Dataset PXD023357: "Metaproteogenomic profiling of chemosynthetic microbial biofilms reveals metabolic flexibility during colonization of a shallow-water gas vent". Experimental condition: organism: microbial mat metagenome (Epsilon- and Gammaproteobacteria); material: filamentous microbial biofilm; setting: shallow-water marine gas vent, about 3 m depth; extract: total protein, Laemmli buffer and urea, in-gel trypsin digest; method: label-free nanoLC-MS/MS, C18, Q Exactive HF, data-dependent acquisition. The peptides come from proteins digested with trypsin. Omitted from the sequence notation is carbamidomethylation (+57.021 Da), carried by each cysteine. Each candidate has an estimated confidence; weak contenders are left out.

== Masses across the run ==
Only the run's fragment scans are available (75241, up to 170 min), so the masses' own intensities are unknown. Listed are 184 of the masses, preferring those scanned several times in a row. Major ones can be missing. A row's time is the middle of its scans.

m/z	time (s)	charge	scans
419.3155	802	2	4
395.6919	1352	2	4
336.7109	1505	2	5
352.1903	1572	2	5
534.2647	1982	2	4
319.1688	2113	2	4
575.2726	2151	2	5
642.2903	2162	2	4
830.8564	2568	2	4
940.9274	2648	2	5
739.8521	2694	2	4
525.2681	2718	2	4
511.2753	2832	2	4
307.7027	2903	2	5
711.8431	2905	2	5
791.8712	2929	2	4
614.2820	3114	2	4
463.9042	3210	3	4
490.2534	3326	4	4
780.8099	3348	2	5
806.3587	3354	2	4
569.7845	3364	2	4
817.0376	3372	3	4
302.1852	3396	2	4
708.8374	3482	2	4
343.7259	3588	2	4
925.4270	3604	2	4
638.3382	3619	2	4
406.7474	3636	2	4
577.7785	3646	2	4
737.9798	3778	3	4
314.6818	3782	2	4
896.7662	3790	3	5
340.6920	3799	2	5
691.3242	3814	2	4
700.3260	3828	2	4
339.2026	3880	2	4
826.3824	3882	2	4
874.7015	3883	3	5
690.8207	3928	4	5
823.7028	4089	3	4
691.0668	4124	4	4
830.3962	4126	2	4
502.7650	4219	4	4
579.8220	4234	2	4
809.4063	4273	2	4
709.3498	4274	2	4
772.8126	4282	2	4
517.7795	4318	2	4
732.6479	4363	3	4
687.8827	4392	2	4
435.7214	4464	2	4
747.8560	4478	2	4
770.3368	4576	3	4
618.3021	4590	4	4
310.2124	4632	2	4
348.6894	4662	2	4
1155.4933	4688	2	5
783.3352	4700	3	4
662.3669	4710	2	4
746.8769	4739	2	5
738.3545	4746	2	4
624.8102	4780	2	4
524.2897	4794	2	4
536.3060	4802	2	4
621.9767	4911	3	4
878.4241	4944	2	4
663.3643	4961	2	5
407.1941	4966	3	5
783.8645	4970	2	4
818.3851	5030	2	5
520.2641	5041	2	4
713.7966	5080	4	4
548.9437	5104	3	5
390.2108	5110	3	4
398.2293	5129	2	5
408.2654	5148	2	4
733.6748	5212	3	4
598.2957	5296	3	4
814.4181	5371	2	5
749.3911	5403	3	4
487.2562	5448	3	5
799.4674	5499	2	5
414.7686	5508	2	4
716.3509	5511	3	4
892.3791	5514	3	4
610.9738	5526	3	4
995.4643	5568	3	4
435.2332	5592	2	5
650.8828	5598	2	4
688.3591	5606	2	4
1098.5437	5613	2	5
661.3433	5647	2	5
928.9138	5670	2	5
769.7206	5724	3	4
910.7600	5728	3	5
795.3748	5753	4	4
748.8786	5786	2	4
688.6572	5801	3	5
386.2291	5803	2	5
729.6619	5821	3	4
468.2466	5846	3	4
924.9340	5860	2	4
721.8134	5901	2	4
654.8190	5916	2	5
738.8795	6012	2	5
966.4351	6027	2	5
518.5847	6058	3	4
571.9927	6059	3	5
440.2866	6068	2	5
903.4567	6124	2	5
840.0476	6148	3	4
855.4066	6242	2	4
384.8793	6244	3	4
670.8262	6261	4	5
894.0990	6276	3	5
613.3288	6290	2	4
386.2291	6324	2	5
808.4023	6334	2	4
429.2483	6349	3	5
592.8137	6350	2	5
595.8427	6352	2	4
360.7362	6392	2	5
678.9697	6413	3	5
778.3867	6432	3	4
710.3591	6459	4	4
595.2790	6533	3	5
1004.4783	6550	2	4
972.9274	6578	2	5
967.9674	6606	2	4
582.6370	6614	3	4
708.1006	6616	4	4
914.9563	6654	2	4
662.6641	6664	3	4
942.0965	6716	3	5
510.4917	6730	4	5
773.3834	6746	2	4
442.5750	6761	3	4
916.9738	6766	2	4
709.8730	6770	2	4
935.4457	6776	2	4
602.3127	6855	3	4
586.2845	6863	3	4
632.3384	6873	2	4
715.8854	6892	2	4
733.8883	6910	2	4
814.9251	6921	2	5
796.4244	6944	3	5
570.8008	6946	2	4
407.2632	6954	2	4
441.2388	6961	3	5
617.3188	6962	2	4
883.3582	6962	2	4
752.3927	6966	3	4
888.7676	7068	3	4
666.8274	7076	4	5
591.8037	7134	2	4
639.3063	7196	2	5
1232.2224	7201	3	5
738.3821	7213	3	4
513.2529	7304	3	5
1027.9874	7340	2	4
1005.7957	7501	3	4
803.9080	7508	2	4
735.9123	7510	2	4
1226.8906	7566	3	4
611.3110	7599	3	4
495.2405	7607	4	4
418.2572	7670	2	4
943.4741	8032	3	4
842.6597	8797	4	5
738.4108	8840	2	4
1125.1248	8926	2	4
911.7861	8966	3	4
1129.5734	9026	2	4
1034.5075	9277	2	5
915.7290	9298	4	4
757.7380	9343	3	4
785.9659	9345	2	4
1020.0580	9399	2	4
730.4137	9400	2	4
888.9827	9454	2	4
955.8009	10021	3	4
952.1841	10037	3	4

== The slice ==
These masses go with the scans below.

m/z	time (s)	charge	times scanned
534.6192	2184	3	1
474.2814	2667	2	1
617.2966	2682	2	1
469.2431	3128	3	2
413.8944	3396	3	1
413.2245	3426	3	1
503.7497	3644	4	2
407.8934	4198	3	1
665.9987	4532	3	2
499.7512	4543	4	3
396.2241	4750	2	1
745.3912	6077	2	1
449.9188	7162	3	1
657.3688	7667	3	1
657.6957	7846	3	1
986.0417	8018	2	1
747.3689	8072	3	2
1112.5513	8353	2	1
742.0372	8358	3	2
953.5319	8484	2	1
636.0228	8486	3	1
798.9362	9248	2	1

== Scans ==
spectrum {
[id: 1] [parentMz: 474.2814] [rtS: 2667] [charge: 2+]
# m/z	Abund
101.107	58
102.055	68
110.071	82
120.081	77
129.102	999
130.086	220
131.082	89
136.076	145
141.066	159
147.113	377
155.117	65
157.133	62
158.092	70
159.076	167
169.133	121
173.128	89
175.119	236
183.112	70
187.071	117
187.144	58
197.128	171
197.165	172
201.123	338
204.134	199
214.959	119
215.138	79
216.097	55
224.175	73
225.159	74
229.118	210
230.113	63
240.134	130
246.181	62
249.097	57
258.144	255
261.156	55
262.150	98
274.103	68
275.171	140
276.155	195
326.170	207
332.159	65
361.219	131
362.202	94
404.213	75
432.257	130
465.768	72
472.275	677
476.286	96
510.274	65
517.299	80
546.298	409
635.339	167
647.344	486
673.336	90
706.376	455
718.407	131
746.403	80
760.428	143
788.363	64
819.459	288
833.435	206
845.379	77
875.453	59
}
Candidate: KLAYPVEK
Probability correct: 0.99
Interpreted peaks: 129.102 is y_1-H2O | 472.275 is y_4 | 706.376 is y_6 | 147.113 is y_1 | 819.459 is y_7 | 258.144 is y_2-H2O | 130.086 is y_1-NH3 | 326.170 is internal PVE | 276.155 is y_2 | 635.339 is y_5 | 136.076 is immonium Y | 476.286 is b_4 | 225.159 is b_2-NH3 | 224.175 is b_2-H2O | 465.768 is parent-NH3++ | 102.055 is immonium E | 332.159 is internal AYP | 101.107 is a_1

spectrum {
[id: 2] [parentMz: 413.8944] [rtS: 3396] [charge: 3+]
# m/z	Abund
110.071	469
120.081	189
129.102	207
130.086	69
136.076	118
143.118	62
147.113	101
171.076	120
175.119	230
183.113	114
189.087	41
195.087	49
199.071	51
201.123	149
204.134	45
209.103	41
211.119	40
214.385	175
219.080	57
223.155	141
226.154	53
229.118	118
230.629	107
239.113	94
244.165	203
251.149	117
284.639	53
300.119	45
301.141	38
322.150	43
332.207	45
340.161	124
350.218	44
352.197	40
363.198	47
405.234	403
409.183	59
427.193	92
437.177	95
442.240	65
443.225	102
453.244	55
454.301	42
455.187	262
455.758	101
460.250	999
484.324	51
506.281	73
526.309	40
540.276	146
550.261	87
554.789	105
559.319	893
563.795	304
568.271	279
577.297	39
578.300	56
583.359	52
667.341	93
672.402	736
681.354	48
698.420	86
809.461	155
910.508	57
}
Candidate: IDTTHIVPTSR
Probability correct: 0.99
Interpreted peaks: 460.250 is y_4 | 559.319 is y_5 | 672.402 is y_6 | 110.071 is immonium H | 405.234 is y_7++ | 563.795 is y_10++ | 568.271 is b_5 | 455.187 is internal DTTH | 175.119 is y_1 | 809.461 is y_7 | 201.123 is a_2 | 540.276 is a_5 | 223.155 is internal HI-CO | 340.161 is internal TTH | 171.076 is internal TS-H2O | 229.118 is b_2 | 251.149 is internal HI | 230.629 is y_4++ | 554.789 is y_10-H2O++ | 443.225 is y_4-NH3 | 455.758 is y_8++ | 239.113 is internal TH | 550.261 is b_5-H2O | 506.281 is y_9++ | 442.240 is y_4-H2O | 910.508 is y_8 | 453.244 is internal TTHI | 284.639 is b_5++ | 681.354 is b_6 | 363.198 is y_3 | 350.218 is internal HIV | 322.150 is internal TTH-H2O | 189.087 is internal TS | 211.119 is internal TH-CO | 352.197 is internal THI

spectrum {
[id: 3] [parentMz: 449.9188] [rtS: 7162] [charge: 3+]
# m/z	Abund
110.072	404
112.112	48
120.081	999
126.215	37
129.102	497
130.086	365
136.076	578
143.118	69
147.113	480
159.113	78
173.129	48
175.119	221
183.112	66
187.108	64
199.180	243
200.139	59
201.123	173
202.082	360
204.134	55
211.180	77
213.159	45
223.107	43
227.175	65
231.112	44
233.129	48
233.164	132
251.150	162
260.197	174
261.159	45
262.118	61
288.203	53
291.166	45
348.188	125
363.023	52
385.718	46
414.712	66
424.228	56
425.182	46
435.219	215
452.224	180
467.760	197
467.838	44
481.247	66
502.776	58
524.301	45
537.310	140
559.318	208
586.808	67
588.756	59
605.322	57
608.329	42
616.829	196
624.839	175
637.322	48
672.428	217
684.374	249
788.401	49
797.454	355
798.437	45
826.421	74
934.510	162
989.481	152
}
Candidate: VSNLHLFNYLK
Probability correct: 0.99
Interpreted peaks: 120.081 is immonium F | 136.076 is immonium Y | 129.102 is y_1-H2O | 147.113 is y_1 | 110.072 is immonium H | 130.086 is y_1-NH3 | 202.082 is internal SN | 797.454 is y_6 | 684.374 is y_5 | 467.760 is y_7++ | 452.224 is internal SNLH | 624.839 is y_10++ | 260.197 is y_2 | 251.150 is internal LH | 934.510 is y_7 | 537.310 is y_4 | 233.164 is internal LF-CO | 159.113 is a_2 | 187.108 is b_2 | 262.118 is internal FN | 425.182 is internal FNY | 261.159 is internal LF | 524.301 is y_8++

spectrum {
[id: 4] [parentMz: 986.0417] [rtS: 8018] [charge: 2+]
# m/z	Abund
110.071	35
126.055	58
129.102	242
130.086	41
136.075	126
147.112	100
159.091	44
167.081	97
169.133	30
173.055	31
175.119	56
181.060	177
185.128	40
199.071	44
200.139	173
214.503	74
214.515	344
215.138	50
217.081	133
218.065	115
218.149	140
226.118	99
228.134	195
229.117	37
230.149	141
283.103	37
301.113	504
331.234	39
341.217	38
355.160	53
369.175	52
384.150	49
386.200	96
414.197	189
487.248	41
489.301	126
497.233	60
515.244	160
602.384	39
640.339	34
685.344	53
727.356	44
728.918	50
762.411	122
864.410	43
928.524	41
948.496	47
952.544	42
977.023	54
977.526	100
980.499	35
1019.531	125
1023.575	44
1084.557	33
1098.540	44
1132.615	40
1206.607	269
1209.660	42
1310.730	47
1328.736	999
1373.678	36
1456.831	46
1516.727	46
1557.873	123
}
Candidate: N(+0.98)GQITKPVIAWCIGTIAK
Probability correct: 0.99
Interpreted peaks: 1328.736 is y_12 | 301.113 is b_3 | 129.102 is y_1-H2O | 414.197 is b_4 | 200.139 is y_2-H2O | 515.244 is b_5 | 230.149 is internal TK | 218.149 is y_2 | 489.301 is y_5 | 1019.531 is y_9 | 1557.873 is y_14 | 762.411 is y_7 | 147.112 is y_1 | 977.526 is parent-NH3++ | 386.200 is a_4 | 497.233 is b_5-H2O | 977.023 is parent-H2O++ | 685.344 is b_12++ | 728.918 is y_13++ | 215.138 is internal IT | 948.496 is y_8 | 1310.730 is y_12-H2O | 1456.831 is y_13 | 727.356 is internal PVIAWC | 1023.575 is b_10 | 159.091 is immonium W | 1209.660 is b_11 | 952.544 is b_9 | 130.086 is y_1-NH3 | 928.524 is y_17++ | 487.248 is a_5 | 1132.615 is y_10 | 185.128 is internal IA | 331.234 is y_3 | 602.384 is y_6 | 283.103 is b_3-H2O | 173.055 is b_2

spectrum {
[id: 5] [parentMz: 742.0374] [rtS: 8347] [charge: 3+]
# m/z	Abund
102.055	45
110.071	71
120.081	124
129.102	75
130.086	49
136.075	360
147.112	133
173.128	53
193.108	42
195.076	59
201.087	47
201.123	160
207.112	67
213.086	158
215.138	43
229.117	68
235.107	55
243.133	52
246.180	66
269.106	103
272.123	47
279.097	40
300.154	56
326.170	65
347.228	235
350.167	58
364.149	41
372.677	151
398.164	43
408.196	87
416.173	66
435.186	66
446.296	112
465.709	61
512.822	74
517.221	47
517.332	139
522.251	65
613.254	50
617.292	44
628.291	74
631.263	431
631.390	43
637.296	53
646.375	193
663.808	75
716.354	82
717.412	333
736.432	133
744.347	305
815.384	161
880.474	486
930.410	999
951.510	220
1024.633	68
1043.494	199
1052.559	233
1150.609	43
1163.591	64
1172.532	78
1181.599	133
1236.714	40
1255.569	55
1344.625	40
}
Candidate: HMFTNLADIETAYAEAVTVK
Probability correct: 0.99
Interpreted peaks: 930.410 is b_8 | 880.474 is y_8 | 631.263 is b_5 | 136.075 is immonium Y | 717.412 is y_7 | 744.347 is b_6 | 347.228 is y_3 | 1052.559 is y_10 | 951.510 is y_9 | 1043.494 is b_9 | 646.375 is y_6 | 815.384 is b_7 | 201.123 is internal VT | 372.677 is b_6++ | 517.332 is y_5 | 1181.599 is y_11 | 147.112 is y_1 | 120.081 is immonium F | 446.296 is y_4 | 269.106 is b_2 | 408.196 is b_7++ | 716.354 is a_6 | 1172.532 is b_10 | 663.808 is b_12-H2O++ | 129.102 is y_1-H2O | 628.291 is b_11-H2O++ | 110.071 is immonium H | 229.117 is internal DI | 207.112 is internal AY-CO | 435.186 is internal AYAE | 416.173 is b_3 | 246.180 is y_2 | 522.251 is b_9++ | 1163.591 is y_11-H2O | 465.709 is b_8++ | 300.154 is internal LAD | 1255.569 is b_11-H2O | 235.107 is internal AY | 173.128 is internal VT-CO | 637.296 is b_11++ | 243.133 is internal IE | 613.254 is b_5-H2O | 130.086 is y_1-NH3 | 272.123 is internal AEA | 517.221 is b_4 | 201.087 is internal AE | 102.055 is immonium E | 215.138 is y_4-NH3++ | 398.164 is b_3-H2O | 364.149 is internal YAE | 1344.625 is b_12

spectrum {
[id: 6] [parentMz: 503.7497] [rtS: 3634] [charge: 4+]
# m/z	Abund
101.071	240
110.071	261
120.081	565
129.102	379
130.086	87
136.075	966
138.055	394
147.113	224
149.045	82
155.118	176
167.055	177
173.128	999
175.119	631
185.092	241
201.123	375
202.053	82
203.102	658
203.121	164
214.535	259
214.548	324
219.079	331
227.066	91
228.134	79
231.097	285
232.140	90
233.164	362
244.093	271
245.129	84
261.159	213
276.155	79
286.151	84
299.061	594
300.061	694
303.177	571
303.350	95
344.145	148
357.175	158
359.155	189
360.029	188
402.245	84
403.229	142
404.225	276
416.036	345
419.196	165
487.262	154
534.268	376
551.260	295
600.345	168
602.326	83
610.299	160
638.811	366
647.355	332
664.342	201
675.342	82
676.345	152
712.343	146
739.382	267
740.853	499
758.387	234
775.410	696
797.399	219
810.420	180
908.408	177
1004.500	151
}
Candidate: TVAM(+15.99)IGFGSQGHAHAENLR
Probability correct: 0.99
Interpreted peaks: 173.128 is a_2 | 175.119 is y_1 | 120.081 is immonium F | 740.853 is y_14++ | 201.123 is b_2 | 638.811 is y_12++ | 739.382 is y_6 | 110.071 is immonium H | 101.071 is immonium Q | 797.399 is y_15++ | 810.420 is y_7 | 419.196 is b_4 | 610.299 is y_11++ | 357.175 is internal ENL | 1004.500 is y_9 | 712.343 is y_13++ | 402.245 is y_3 | 602.326 is y_5

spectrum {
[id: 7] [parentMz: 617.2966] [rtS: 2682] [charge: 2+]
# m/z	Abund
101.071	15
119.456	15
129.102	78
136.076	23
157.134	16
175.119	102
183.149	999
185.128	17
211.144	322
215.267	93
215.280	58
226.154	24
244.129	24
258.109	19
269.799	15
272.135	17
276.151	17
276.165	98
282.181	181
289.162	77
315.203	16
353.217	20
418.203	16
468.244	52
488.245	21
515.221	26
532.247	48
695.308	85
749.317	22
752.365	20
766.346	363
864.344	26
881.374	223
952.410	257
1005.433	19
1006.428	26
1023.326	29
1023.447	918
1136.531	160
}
Candidate: PIAADAYNENR
Probability correct: 0.99
Interpreted peaks: 183.149 is a_2 | 1023.447 is y_9 | 766.346 is y_6 | 211.144 is b_2 | 952.410 is y_8 | 881.374 is y_7 | 282.181 is b_3 | 1136.531 is y_10 | 175.119 is y_1 | 695.308 is y_5 | 289.162 is y_2 | 468.244 is b_5 | 532.247 is y_4 | 1006.428 is y_9-NH3 | 515.221 is y_4-NH3 | 864.344 is y_7-NH3 | 136.076 is immonium Y | 749.317 is y_6-NH3 | 353.217 is b_4 | 258.109 is internal AAD | 1005.433 is y_9-H2O | 272.135 is y_2-NH3 | 185.128 is internal IA | 157.134 is internal IA-CO | 418.203 is y_3

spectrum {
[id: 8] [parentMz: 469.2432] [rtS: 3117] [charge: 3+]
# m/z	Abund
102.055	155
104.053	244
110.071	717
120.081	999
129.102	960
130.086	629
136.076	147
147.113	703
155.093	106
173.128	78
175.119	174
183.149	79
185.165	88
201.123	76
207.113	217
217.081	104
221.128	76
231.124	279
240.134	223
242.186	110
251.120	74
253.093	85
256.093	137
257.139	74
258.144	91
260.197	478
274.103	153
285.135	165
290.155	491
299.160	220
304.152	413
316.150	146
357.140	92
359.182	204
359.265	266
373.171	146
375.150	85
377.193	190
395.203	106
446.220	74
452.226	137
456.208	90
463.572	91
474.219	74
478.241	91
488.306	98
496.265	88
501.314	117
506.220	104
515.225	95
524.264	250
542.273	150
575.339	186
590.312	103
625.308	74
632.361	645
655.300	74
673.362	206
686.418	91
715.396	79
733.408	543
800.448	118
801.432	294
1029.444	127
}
Candidate: EKHFMTGSEVLK
Probability correct: 0.99
Interpreted peaks: 120.081 is immonium F | 129.102 is y_1-H2O | 110.071 is immonium H | 147.113 is y_1 | 632.361 is y_6 | 130.086 is y_1-NH3 | 733.408 is y_7 | 260.197 is y_2 | 359.265 is y_3 | 524.264 is b_4-H2O | 104.053 is immonium M | 240.134 is b_2-H2O | 377.193 is b_3-H2O | 575.339 is y_5 | 285.135 is internal HF | 102.055 is a_1 | 274.103 is internal GSE | 542.273 is b_4 | 316.150 is internal SEV | 373.171 is internal GSEV | 256.093 is internal GSE-H2O | 1029.444 is b_9-H2O | 242.186 is y_2-H2O | 395.203 is b_3 | 217.081 is internal SE | 488.306 is y_4 | 515.225 is b_9-H2O++ | 463.572 is parent-NH3+++ | 258.144 is b_2 | 375.150 is internal TGSE | 715.396 is y_7-H2O | 655.300 is b_5-H2O | 257.139 is internal HF-CO

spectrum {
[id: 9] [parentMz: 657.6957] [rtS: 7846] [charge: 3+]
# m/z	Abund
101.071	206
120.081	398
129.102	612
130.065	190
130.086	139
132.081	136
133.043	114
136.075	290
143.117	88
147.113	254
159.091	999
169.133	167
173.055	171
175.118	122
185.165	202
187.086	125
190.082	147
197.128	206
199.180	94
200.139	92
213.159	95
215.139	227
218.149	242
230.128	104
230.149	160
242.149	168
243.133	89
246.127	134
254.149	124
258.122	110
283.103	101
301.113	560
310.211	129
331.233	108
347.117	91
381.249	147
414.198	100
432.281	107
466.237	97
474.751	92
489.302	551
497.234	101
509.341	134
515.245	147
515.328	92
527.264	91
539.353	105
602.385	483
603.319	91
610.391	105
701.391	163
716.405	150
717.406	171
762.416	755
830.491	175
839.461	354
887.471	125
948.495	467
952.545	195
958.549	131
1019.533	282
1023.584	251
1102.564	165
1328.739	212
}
Same neutral mass as scan 4, at another charge, but 3 min earlier. Shared peaks include scan 4's y_2, y_3, y_5, y_6, y_7, y_8, y_9 and y_12.
Candidate: N(+0.98)GQITKPVIAWCIGTIAK
Probability correct: 0.98
Interpreted peaks: 159.091 is immonium W | 762.416 is y_7 | 129.102 is y_1-H2O | 301.113 is b_3 | 489.302 is y_5 | 602.385 is y_6 | 948.495 is y_8 | 839.461 is b_8 | 1019.533 is y_9 | 147.113 is y_1 | 1023.584 is b_10 | 218.149 is y_2 | 215.139 is internal IT | 1328.739 is y_12 | 197.128 is internal PV | 101.071 is immonium Q | 185.165 is internal VI-CO | 952.545 is b_9 | 173.055 is b_2 | 242.149 is internal QI | 169.133 is internal PV-CO | 230.149 is internal TK | 515.245 is b_5 | 381.249 is internal PVIA | 130.086 is y_1-NH3 | 310.211 is internal PVI | 133.043 is immonium C(cam) | 258.122 is internal AW | 331.233 is y_3 | 432.281 is y_4 | 230.128 is internal AW-CO | 283.103 is b_3-H2O | 497.234 is b_5-H2O | 414.198 is b_4 | 466.237 is y_8-NH3++ | 213.159 is internal VI | 200.139 is y_2-H2O | 474.751 is y_8++ | 347.117 is internal WC

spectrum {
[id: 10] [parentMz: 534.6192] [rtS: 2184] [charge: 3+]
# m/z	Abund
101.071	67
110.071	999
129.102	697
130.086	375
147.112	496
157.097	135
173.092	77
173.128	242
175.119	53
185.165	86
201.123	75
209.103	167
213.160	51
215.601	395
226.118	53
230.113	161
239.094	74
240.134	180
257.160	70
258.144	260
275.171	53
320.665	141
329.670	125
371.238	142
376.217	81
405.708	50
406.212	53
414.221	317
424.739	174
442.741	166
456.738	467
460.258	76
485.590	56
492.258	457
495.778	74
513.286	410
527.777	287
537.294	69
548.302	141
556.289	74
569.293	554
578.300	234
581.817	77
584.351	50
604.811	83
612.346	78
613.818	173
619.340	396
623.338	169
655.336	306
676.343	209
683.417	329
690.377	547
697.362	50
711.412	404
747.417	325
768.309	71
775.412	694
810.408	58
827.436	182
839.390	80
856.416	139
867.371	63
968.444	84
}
Candidate: RGLM(+15.99)TTVHAATATQK
Probability correct: 0.99
Interpreted peaks: 110.071 is immonium H | 129.102 is y_1-H2O | 775.412 is b_7 | 569.293 is b_11-H2O++ | 690.377 is y_7 | 147.112 is y_1 | 456.738 is b_8++ | 492.258 is b_9++ | 513.286 is parent-CH4SO+++ | 711.412 is b_7-CH4SO | 619.340 is y_6 | 130.086 is y_1-NH3 | 747.417 is a_7 | 414.221 is y_8++ | 655.336 is b_13-H2O++ | 527.777 is b_10++ | 258.144 is y_2-NH3 | 173.128 is internal TV-CO | 578.300 is b_11++ | 676.343 is b_6 | 827.436 is y_8 | 613.818 is b_12++ | 209.103 is internal HA | 230.113 is internal TQ | 548.302 is y_5 | 329.670 is b_6-H2O++ | 604.811 is b_12-H2O++ | 376.217 is y_3 | 612.346 is b_6-CH4SO | 173.092 is internal AT | 201.123 is internal TV | 556.289 is y_11-NH3++ | 257.160 is y_2-H2O | 101.071 is immonium Q | 810.408 is y_8-NH3 | 275.171 is y_2 | 405.708 is y_8-NH3++

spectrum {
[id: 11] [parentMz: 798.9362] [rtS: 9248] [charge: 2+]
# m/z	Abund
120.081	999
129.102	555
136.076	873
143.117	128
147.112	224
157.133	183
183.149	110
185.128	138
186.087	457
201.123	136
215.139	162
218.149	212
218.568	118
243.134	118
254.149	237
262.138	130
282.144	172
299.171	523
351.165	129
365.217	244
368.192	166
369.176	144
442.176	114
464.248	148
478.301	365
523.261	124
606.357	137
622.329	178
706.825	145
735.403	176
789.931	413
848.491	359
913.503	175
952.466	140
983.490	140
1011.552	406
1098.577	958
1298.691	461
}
Candidate: QGISLSYLEQLFAK
Probability correct: 0.99
Interpreted peaks: 120.081 is immonium F | 1098.577 is y_9 | 136.076 is immonium Y | 129.102 is y_1-H2O | 299.171 is b_3 | 1298.691 is y_11 | 186.087 is b_2 | 789.931 is parent-H2O++ | 1011.552 is y_8 | 478.301 is y_4 | 848.491 is y_7 | 365.217 is y_3 | 147.112 is y_1 | 218.149 is y_2 | 735.403 is y_6 | 282.144 is b_3-NH3 | 368.192 is b_4-H2O | 215.139 is internal LE-CO | 369.176 is b_4-NH3 | 606.357 is y_5 | 201.123 is y_2-NH3 | 243.134 is internal LE

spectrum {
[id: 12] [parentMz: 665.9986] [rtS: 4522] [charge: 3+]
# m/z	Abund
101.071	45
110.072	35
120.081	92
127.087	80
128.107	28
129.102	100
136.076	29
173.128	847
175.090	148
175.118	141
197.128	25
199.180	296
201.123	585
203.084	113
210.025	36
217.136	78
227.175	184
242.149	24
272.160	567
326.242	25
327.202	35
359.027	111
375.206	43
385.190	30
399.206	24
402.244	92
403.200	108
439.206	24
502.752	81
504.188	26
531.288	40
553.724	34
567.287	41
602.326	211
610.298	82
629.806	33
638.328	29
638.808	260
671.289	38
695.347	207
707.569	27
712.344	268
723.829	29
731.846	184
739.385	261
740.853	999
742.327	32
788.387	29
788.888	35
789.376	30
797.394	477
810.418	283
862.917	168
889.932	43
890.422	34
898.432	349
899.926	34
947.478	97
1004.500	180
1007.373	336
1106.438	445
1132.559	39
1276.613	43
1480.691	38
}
Relative to scan 6, this peptide measures about 16.00 Da lighter. The peaks in common include scan 6's y_6, y_7, y_9, y_11++, y_12++, y_13++, y_14++ and y_15++. Moved by the same mass: scan 6's b_4 to 403.200.
Candidate: TVAMIGFGSQGHAHAENLR
Probability correct: 0.99
Interpreted peaks: 740.853 is y_14++ | 173.128 is a_2 | 201.123 is b_2 | 272.160 is b_3 | 797.394 is y_15++ | 898.432 is y_17++ | 810.418 is y_7 | 712.344 is y_13++ | 739.385 is y_6 | 638.808 is y_12++ | 602.326 is y_5 | 731.846 is y_14-H2O++ | 1004.500 is y_9 | 862.917 is y_16++ | 175.090 is internal AM-CO | 175.118 is y_1 | 203.084 is internal AM | 403.200 is b_4 | 947.478 is y_8 | 402.244 is y_3 | 120.081 is immonium F | 610.298 is y_11++ | 502.752 is y_9++ | 101.071 is immonium Q | 1276.613 is y_12 | 375.206 is a_4 | 531.288 is y_4 | 1132.559 is y_10 | 1480.691 is y_14 | 110.072 is immonium H | 788.888 is y_15-NH3++ | 629.806 is y_12-H2O++ | 385.190 is b_4-H2O | 788.387 is y_15-H2O++

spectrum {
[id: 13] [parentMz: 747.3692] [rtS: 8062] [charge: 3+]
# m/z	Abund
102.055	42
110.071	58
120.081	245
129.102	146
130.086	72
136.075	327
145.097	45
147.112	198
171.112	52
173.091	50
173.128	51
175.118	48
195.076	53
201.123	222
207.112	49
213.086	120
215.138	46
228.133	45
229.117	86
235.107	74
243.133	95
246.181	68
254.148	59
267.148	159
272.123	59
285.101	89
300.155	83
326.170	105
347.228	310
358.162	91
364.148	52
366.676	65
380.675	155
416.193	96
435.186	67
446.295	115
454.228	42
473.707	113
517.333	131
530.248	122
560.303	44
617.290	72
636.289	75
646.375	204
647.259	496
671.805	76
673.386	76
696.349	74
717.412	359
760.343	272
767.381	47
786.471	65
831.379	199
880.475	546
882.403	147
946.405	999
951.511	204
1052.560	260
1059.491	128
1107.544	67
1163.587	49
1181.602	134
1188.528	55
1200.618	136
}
Compared with scan 5, the neutral mass is about 16.00 Da heavier. The peaks in common include scan 5's y_4, y_5, y_6, y_7, y_8, y_9, y_10 and y_11. Moved by the same mass, divided by the ion's charge: that scan's b_2 to 285.101, b_5 to 647.259, b_6 to 760.343, b_6++ to 380.675, b_7 to 831.379.
Candidate: HM(+15.99)FTNLADIETAYAEAVTVK
Probability correct: 0.99
Interpreted peaks: 946.405 is b_8 | 880.475 is y_8 | 647.259 is b_5 | 717.412 is y_7 | 136.075 is immonium Y | 347.228 is y_3 | 760.343 is b_6 | 1052.560 is y_10 | 120.081 is immonium F | 201.123 is internal VT | 951.511 is y_9 | 646.375 is y_6 | 831.379 is b_7 | 147.112 is y_1 | 380.675 is b_6++ | 882.403 is b_8-CH4SO | 129.102 is y_1-H2O | 1181.602 is y_11 | 517.333 is y_5 | 1059.491 is b_9 | 530.248 is b_9++ | 446.295 is y_4 | 473.707 is b_8++ | 416.193 is b_7++ | 243.133 is internal IE | 358.162 is internal DIE | 285.101 is b_2 | 229.117 is internal DI | 300.155 is internal LAD | 671.805 is b_12-H2O++ | 636.289 is b_11-H2O++ | 235.107 is internal AY | 696.349 is y_13-H2O++ | 130.086 is y_1-NH3 | 246.181 is y_2 | 435.186 is internal AYAE | 272.123 is internal AEA | 110.071 is immonium H | 1188.528 is b_10 | 171.112 is internal AV | 364.148 is internal YAE | 173.128 is internal VT-CO | 173.091 is internal TA | 1163.587 is y_11-H2O | 207.112 is internal AY-CO | 767.381 is b_7-CH4SO | 215.138 is y_4-NH3++ | 228.133 is internal NL | 145.097 is internal TA-CO | 102.055 is immonium E

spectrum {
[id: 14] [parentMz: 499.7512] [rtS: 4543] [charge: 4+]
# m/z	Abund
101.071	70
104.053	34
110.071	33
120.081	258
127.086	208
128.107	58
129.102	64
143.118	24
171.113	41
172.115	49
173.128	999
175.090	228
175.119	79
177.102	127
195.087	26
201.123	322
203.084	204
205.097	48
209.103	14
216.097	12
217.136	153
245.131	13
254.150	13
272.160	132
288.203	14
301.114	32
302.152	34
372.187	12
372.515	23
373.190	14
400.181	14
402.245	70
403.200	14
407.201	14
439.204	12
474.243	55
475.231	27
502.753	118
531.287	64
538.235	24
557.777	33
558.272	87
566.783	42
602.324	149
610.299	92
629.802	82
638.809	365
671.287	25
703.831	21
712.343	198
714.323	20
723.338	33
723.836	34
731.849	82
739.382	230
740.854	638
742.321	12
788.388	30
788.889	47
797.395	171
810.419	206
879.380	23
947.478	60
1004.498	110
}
The same neutral mass as scan 12, at another charge and at about the same time. The peaks in common include scan 12's y_8, y_9, y_9++, y_11++, y_12++, y_13++, y_14++ and y_15++.
Candidate: TVAMIGFGSQGHAHAENLR
Probability correct: 0.99
Interpreted peaks: 173.128 is a_2 | 740.854 is y_14++ | 638.809 is y_12++ | 201.123 is b_2 | 120.081 is immonium F | 739.382 is y_6 | 175.090 is internal AM-CO | 810.419 is y_7 | 203.084 is internal AM | 712.343 is y_13++ | 797.395 is y_15++ | 217.136 is internal MI-CO | 602.324 is y_5 | 272.160 is b_3 | 177.102 is internal GF-CO | 502.753 is y_9++ | 1004.498 is y_9 | 610.299 is y_11++ | 558.272 is y_10-NH3++ | 629.802 is y_12-H2O++ | 731.849 is y_14-H2O++ | 175.119 is y_1 | 101.071 is immonium Q | 402.245 is y_3 | 531.287 is y_4 | 947.478 is y_8 | 474.243 is y_8++ | 205.097 is internal GF | 788.889 is y_15-NH3++ | 566.783 is y_10++ | 171.113 is internal VA | 104.053 is immonium M | 302.152 is internal VAM | 110.071 is immonium H | 557.777 is y_10-H2O++ | 788.388 is y_15-H2O++ | 475.231 is y_13+++ | 195.087 is internal GH | 143.118 is internal VA-CO | 703.831 is y_13-NH3++ | 407.201 is y_11+++ | 209.103 is internal HA | 373.190 is internal AMIG | 288.203 is y_2 | 403.200 is b_4 | 254.150 is b_3-H2O | 245.131 is internal MI | 216.097 is internal SQ

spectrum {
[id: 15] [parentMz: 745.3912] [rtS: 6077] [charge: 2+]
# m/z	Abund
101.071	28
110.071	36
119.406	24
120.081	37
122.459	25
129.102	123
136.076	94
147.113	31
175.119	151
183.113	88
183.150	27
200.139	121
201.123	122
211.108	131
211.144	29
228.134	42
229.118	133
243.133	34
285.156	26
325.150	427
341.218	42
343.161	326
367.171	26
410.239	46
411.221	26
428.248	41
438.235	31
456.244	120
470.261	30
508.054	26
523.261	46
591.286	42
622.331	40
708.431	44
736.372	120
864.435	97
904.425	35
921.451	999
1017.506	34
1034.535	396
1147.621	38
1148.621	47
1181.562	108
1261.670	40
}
Candidate: EVNLLGQNVNAYR
Probability correct: 0.99
Interpreted peaks: 921.451 is y_8 | 325.150 is b_3-H2O | 1034.535 is y_9 | 343.161 is b_3 | 175.119 is y_1 | 229.118 is b_2 | 211.108 is b_2-H2O | 201.123 is a_2 | 200.139 is internal NL-CO | 456.244 is b_4 | 736.372 is y_6 | 864.435 is y_7 | 136.076 is immonium Y | 1148.621 is y_10 13C | 523.261 is y_4 | 341.218 is internal NLL | 228.134 is internal NL | 428.248 is a_4 | 1261.670 is y_11 | 622.331 is y_5 | 1147.621 is y_10 | 904.425 is y_8-NH3 | 1017.506 is y_9-NH3 | 438.235 is b_4-H2O | 101.071 is immonium Q | 285.156 is internal VNA

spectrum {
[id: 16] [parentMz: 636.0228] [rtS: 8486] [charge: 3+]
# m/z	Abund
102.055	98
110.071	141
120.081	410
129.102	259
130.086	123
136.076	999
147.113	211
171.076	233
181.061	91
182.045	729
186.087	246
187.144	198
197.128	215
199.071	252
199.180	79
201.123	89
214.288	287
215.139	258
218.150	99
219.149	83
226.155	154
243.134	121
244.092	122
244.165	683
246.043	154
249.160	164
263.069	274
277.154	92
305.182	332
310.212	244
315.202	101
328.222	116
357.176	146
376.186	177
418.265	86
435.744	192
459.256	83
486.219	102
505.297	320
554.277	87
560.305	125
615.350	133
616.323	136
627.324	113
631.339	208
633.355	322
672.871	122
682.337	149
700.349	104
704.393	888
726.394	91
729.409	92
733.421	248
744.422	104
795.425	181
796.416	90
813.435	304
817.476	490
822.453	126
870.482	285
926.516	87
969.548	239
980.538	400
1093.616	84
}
Candidate: ITIIENELYLAQSISAK
Probability correct: 0.75
Next best: ITIIENELYLAQSIASK (confidence 0.25)
Interpreted peaks (top candidate): 136.076 is immonium Y | 704.393 is y_7 | 817.476 is y_8 | 980.538 is y_9 | 305.182 is y_3 | 633.355 is y_6 | 505.297 is y_5 | 813.435 is b_7 | 129.102 is y_1-H2O | 215.139 is b_2 | 310.212 is b_3-H2O | 197.128 is b_2-H2O | 147.113 is y_1 | 187.144 is a_2 | 795.425 is b_7-H2O | 249.160 is internal LY-CO | 357.176 is internal IEN | 616.323 is y_6-NH3 | 615.350 is y_6-H2O | 130.086 is y_1-NH3 | 244.092 is internal EN | 243.134 is internal IE | 328.222 is b_3 | 486.219 is internal IENE | 218.150 is y_2 | 102.055 is immonium E | 277.154 is internal LY | 201.123 is y_2-NH3 | 926.516 is b_8 | 418.265 is y_4 | 1093.616 is y_10

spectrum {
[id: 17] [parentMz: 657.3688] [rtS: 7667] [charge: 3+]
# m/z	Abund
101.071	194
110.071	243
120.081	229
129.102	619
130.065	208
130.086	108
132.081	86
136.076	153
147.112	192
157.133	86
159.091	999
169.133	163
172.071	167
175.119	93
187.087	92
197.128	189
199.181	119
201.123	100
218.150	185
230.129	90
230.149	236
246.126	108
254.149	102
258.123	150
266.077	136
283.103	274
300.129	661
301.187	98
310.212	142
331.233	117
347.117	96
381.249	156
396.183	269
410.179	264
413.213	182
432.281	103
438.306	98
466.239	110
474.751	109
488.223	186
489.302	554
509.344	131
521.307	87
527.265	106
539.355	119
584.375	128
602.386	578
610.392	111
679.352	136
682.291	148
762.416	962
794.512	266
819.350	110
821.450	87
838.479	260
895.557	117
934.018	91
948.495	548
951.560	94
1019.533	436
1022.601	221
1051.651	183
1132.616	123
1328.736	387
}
Against scan 9, this peptide measures about 0.98 Da lighter. Shared peaks include scan 9's y_4, y_5, y_6, y_7, y_8, y_8++, y_9 and y_12. Moved by the same mass: that scan's b_2 to 172.071, b_3 to 300.129, b_4 to 413.213, b_8 to 838.479, b_9 to 951.560.
Candidate: NGQITKPVIAWCIGTIAK
Probability correct: 0.99
Interpreted peaks: 159.091 is immonium W | 762.416 is y_7 | 300.129 is b_3 | 129.102 is y_1-H2O | 602.386 is y_6 | 489.302 is y_5 | 948.495 is y_8 | 1019.533 is y_9 | 1328.736 is y_12 | 283.103 is b_3-NH3 | 396.183 is b_4-NH3 | 838.479 is b_8 | 230.149 is internal TK | 1022.601 is b_10 | 101.071 is immonium Q | 147.112 is y_1 | 197.128 is internal PV | 218.150 is y_2 | 413.213 is b_4 | 172.071 is b_2 | 169.133 is internal PV-CO | 381.249 is internal PVIA | 258.123 is internal AW | 310.212 is internal PVI | 584.375 is y_6-H2O | 1132.616 is y_10 | 331.233 is y_3 | 466.239 is y_8-NH3++ | 474.751 is y_8++ | 130.086 is y_1-NH3 | 432.281 is y_4 | 201.123 is y_2-NH3 | 438.306 is internal KPVI | 347.117 is internal WC | 951.560 is b_9 | 230.129 is internal AW-CO | 821.450 is b_8-NH3

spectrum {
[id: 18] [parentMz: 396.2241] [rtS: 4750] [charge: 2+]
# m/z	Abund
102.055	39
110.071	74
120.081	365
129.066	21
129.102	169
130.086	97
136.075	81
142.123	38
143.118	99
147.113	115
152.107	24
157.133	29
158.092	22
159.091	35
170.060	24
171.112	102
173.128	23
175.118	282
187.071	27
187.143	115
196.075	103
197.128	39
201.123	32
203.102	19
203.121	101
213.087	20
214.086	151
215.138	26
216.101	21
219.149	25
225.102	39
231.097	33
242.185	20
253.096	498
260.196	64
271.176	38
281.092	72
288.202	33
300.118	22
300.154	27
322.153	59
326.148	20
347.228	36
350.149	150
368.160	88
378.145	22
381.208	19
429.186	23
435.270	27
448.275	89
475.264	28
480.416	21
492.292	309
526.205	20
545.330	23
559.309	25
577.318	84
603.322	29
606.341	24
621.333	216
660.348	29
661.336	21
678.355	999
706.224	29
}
Candidate: LGQ(+0.98)GFLR
Probability correct: 0.99
Interpreted peaks: 678.355 is y_6 | 120.081 is immonium F | 492.292 is y_4 | 175.118 is y_1 | 621.333 is y_5 | 171.112 is b_2 | 143.118 is a_2 | 271.176 is y_2-NH3 | 288.202 is y_2 | 475.264 is y_4-NH3 | 187.071 is internal GQ(+0.98) | 300.154 is b_3 | 435.270 is y_3 | 158.092 is y_1-NH3

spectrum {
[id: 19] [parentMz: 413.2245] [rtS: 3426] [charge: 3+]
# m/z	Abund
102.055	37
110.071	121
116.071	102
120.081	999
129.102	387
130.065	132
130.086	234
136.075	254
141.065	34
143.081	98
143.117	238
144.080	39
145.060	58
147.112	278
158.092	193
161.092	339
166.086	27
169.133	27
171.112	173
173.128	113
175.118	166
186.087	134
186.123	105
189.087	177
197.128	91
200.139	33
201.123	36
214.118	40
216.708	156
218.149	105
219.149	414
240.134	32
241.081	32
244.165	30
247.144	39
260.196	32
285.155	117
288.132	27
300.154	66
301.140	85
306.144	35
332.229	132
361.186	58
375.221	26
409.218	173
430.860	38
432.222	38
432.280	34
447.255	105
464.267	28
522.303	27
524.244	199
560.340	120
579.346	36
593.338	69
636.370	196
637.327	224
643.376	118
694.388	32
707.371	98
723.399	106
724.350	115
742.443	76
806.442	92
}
Candidate: FVNAVM(+15.99)LDGKK
Probability correct: 0.99
Interpreted peaks: 120.081 is immonium F | 219.149 is a_2 | 129.102 is y_1-H2O | 147.112 is y_1 | 130.086 is y_1-NH3 | 332.229 is y_3 | 560.340 is y_5 | 643.376 is y_6-CH4SO | 285.155 is internal VNA | 447.255 is y_4 | 707.371 is y_6 | 806.442 is y_7 | 742.443 is y_7-CH4SO | 361.186 is b_3 | 247.144 is b_2 | 432.222 is b_4

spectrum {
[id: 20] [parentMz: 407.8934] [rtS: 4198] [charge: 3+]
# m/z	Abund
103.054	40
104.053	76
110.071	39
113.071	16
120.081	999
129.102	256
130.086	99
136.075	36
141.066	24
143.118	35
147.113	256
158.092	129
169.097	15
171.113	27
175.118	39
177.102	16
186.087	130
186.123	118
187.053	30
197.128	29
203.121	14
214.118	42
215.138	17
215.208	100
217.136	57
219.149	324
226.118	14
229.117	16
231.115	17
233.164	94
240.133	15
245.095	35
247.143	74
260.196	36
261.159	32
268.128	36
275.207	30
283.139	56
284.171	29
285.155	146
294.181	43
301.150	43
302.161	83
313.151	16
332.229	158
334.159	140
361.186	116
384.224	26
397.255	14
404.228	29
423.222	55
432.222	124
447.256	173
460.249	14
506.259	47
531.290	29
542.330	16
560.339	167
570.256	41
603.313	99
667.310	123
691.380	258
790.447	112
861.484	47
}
Against scan 19, this peptide measures about 15.99 Da lighter. The peaks in common include that scan's b_2, b_3, b_4, y_1, y_3, y_4 and y_5. Shifted by that mass: that scan's y_6 to 691.380, y_7 to 790.447.
Candidate: FVNAVMLDGKK
Probability correct: 0.99
Interpreted peaks: 120.081 is immonium F | 219.149 is a_2 | 691.380 is y_6 | 147.113 is y_1 | 129.102 is y_1-H2O | 447.256 is y_4 | 560.339 is y_5 | 332.229 is y_3 | 285.155 is internal VNA | 186.087 is internal NA | 158.092 is internal NA-CO | 432.222 is b_4 | 186.123 is internal GK | 361.186 is b_3 | 790.447 is y_7 | 130.086 is y_1-NH3 | 104.053 is immonium M | 247.143 is b_2 | 861.484 is y_8 | 301.150 is internal DGK | 214.118 is internal VN | 143.118 is internal AV-CO | 275.207 is y_2 | 531.290 is b_5 | 404.228 is a_4 | 171.113 is internal AV | 384.224 is internal VNAV | 231.115 is internal VM | 229.117 is internal LD | 542.330 is y_5-H2O | 203.121 is internal VM-CO

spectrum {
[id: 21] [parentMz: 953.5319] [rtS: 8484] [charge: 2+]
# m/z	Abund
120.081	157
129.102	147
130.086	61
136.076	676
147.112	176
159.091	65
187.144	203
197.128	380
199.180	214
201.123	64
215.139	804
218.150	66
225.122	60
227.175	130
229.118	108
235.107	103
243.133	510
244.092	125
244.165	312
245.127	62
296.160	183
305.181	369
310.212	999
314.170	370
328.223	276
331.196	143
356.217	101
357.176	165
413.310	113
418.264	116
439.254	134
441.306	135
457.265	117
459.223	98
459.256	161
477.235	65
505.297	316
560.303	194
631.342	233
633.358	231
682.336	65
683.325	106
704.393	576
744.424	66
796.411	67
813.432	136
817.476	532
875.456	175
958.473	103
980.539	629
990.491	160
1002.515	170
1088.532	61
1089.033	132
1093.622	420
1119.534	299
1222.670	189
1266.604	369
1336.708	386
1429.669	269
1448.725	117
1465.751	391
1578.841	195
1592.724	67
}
Candidate: ITIIENELYLAQSISAK
Probability correct: 0.65
Next best: ITIIENELYLAQSIASK (confidence 0.30)
Interpreted peaks (top candidate): 310.212 is b_3-H2O | 215.139 is b_2 | 136.076 is immonium Y | 980.539 is y_9 | 704.393 is y_7 | 817.476 is y_8 | 243.133 is internal IE | 1093.622 is y_10 | 1465.751 is y_13 | 1336.708 is y_12 | 197.128 is b_2-H2O | 305.181 is y_3 | 505.297 is y_5 | 328.223 is b_3 | 633.358 is y_6 | 199.180 is internal II-CO | 187.144 is a_2 | 1578.841 is y_14 | 1222.670 is y_11 | 147.112 is y_1 | 357.176 is internal IEN | 129.102 is y_1-H2O | 813.432 is b_7 | 441.306 is b_4 | 227.175 is internal II | 244.092 is internal EN | 457.265 is internal TIIE | 1448.725 is y_13-NH3 | 418.264 is y_4 | 413.310 is a_4 | 356.217 is internal IIE | 796.411 is b_7-NH3 | 218.150 is y_2 | 201.123 is y_2-NH3 | 130.086 is y_1-NH3 | 225.122 is internal IE-H2O

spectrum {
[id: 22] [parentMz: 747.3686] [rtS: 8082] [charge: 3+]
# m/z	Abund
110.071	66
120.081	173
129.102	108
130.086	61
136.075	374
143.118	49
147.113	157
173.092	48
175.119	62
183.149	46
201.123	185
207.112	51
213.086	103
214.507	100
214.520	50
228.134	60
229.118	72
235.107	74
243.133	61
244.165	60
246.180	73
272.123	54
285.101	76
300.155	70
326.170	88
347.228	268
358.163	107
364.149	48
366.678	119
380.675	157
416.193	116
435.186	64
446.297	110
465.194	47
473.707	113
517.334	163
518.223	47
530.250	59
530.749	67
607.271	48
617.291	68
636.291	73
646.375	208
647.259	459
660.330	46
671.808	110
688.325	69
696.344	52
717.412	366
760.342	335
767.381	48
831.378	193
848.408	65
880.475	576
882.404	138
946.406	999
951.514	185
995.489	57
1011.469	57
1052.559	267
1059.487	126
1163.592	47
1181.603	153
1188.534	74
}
Same precursor as scan 13 and at about the same time. The peaks in common include that scan's y_4, y_5, y_6, y_7, y_8, y_9, y_10 and y_11.
Candidate: HM(+15.99)FTNLADIETAYAEAVTVK
Probability correct: 0.99
Interpreted peaks: 946.406 is b_8 | 880.475 is y_8 | 647.259 is b_5 | 136.075 is immonium Y | 717.412 is y_7 | 760.342 is b_6 | 347.228 is y_3 | 1052.559 is y_10 | 646.375 is y_6 | 831.378 is b_7 | 201.123 is internal VT | 951.514 is y_9 | 120.081 is immonium F | 517.334 is y_5 | 147.113 is y_1 | 380.675 is b_6++ | 1181.603 is y_11 | 882.404 is b_8-CH4SO | 1059.487 is b_9 | 416.193 is b_7++ | 473.707 is b_8++ | 671.808 is b_12-H2O++ | 446.297 is y_4 | 129.102 is y_1-H2O | 358.163 is internal DIE | 285.101 is b_2 | 235.107 is internal AY | 1188.534 is b_10 | 636.291 is b_11-H2O++ | 246.180 is y_2 | 229.118 is internal DI | 300.155 is internal LAD | 530.749 is b_9++ 13C | 110.071 is immonium H | 435.186 is internal AYAE | 243.133 is internal IE | 130.086 is y_1-NH3 | 228.134 is internal NL | 530.250 is b_9++ | 995.489 is b_9-CH4SO | 272.123 is internal AEA | 696.344 is b_6-CH4SO | 207.112 is internal AY-CO | 767.381 is b_7-CH4SO | 173.092 is internal TA | 364.149 is internal YAE | 465.194 is b_8-NH3++ | 1163.592 is y_11-H2O

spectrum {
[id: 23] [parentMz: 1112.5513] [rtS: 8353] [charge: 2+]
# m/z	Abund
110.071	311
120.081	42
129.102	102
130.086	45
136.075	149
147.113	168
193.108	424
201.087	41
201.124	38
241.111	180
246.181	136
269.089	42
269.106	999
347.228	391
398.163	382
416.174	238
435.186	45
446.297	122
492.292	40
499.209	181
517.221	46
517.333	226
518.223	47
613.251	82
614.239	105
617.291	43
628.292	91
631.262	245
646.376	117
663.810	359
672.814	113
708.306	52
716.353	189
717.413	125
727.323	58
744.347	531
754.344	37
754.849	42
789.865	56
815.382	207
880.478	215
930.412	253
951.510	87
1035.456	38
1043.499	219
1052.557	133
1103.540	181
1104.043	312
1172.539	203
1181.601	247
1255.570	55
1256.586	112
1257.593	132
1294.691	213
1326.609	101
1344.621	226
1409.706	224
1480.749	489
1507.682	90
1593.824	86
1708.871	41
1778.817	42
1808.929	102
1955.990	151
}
Same neutral mass as scan 5, at another charge and at about the same time. The peaks in common include that scan's y_4, y_5, y_6, y_7, y_8, y_9, y_10 and y_11.
Candidate: HMFTNLADIETAYAEAVTVK
Probability correct: 0.99
Interpreted peaks: 269.106 is b_2 | 744.347 is b_6 | 1480.749 is y_14 | 347.228 is y_3 | 398.163 is b_3-H2O | 663.810 is b_12-H2O++ | 1104.043 is parent-NH3++ | 110.071 is immonium H | 930.412 is b_8 | 1181.601 is y_11 | 631.262 is b_5 | 416.174 is b_3 | 1344.621 is b_12 | 517.333 is y_5 | 1409.706 is y_13 | 1043.499 is b_9 | 880.478 is y_8 | 1294.691 is y_12 | 815.382 is b_7 | 1172.539 is b_10 | 716.353 is a_6 | 499.209 is b_4-H2O | 1103.540 is parent-H2O++ | 241.111 is a_2 | 147.113 is y_1 | 1955.990 is y_18 | 136.075 is immonium Y | 246.181 is y_2 | 1052.557 is y_10 | 717.413 is y_7 | 446.297 is y_4 | 646.376 is y_6 | 672.814 is b_12++ | 614.239 is b_5-NH3 | 1808.929 is y_17 | 129.102 is y_1-H2O | 1326.609 is b_12-H2O | 628.292 is b_11-H2O++ | 1507.682 is b_13 | 951.510 is y_9 | 1593.824 is y_15 | 613.251 is b_5-H2O | 727.323 is b_6-NH3 | 789.865 is b_14++ | 1255.570 is b_11-H2O | 517.221 is b_4 | 130.086 is y_1-NH3 | 435.186 is internal AYAE | 754.849 is b_13++ 13C | 120.081 is immonium F | 201.087 is internal AE | 201.124 is internal VT | 754.344 is b_13++

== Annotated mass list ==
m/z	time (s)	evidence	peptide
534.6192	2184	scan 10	RGLM(+15.99)TTVHAATATQK
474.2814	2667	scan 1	KLAYPVEK
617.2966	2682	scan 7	PIAADAYNENR
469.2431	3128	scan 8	EKHFMTGSEVLK
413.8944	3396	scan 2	IDTTHIVPTSR
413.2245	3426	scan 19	FVNAVM(+15.99)LDGKK
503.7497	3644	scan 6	TVAM(+15.99)IGFGSQGHAHAENLR
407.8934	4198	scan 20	FVNAVMLDGKK
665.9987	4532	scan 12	TVAMIGFGSQGHAHAENLR
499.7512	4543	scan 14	TVAMIGFGSQGHAHAENLR
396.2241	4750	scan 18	LGQ(+0.98)GFLR
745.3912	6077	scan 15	EVNLLGQNVNAYR
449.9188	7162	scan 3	VSNLHLFNYLK
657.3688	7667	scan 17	NGQITKPVIAWCIGTIAK
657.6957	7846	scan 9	N(+0.98)GQITKPVIAWCIGTIAK
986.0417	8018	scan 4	N(+0.98)GQITKPVIAWCIGTIAK
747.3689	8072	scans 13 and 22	HM(+15.99)FTNLADIETAYAEAVTVK
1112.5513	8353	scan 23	HMFTNLADIETAYAEAVTVK
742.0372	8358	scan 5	HMFTNLADIETAYAEAVTVK
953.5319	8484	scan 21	ITIIENELYLAQSISAK (uncertain)
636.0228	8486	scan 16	ITIIENELYLAQSISAK (uncertain)
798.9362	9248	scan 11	QGISLSYLEQLFAK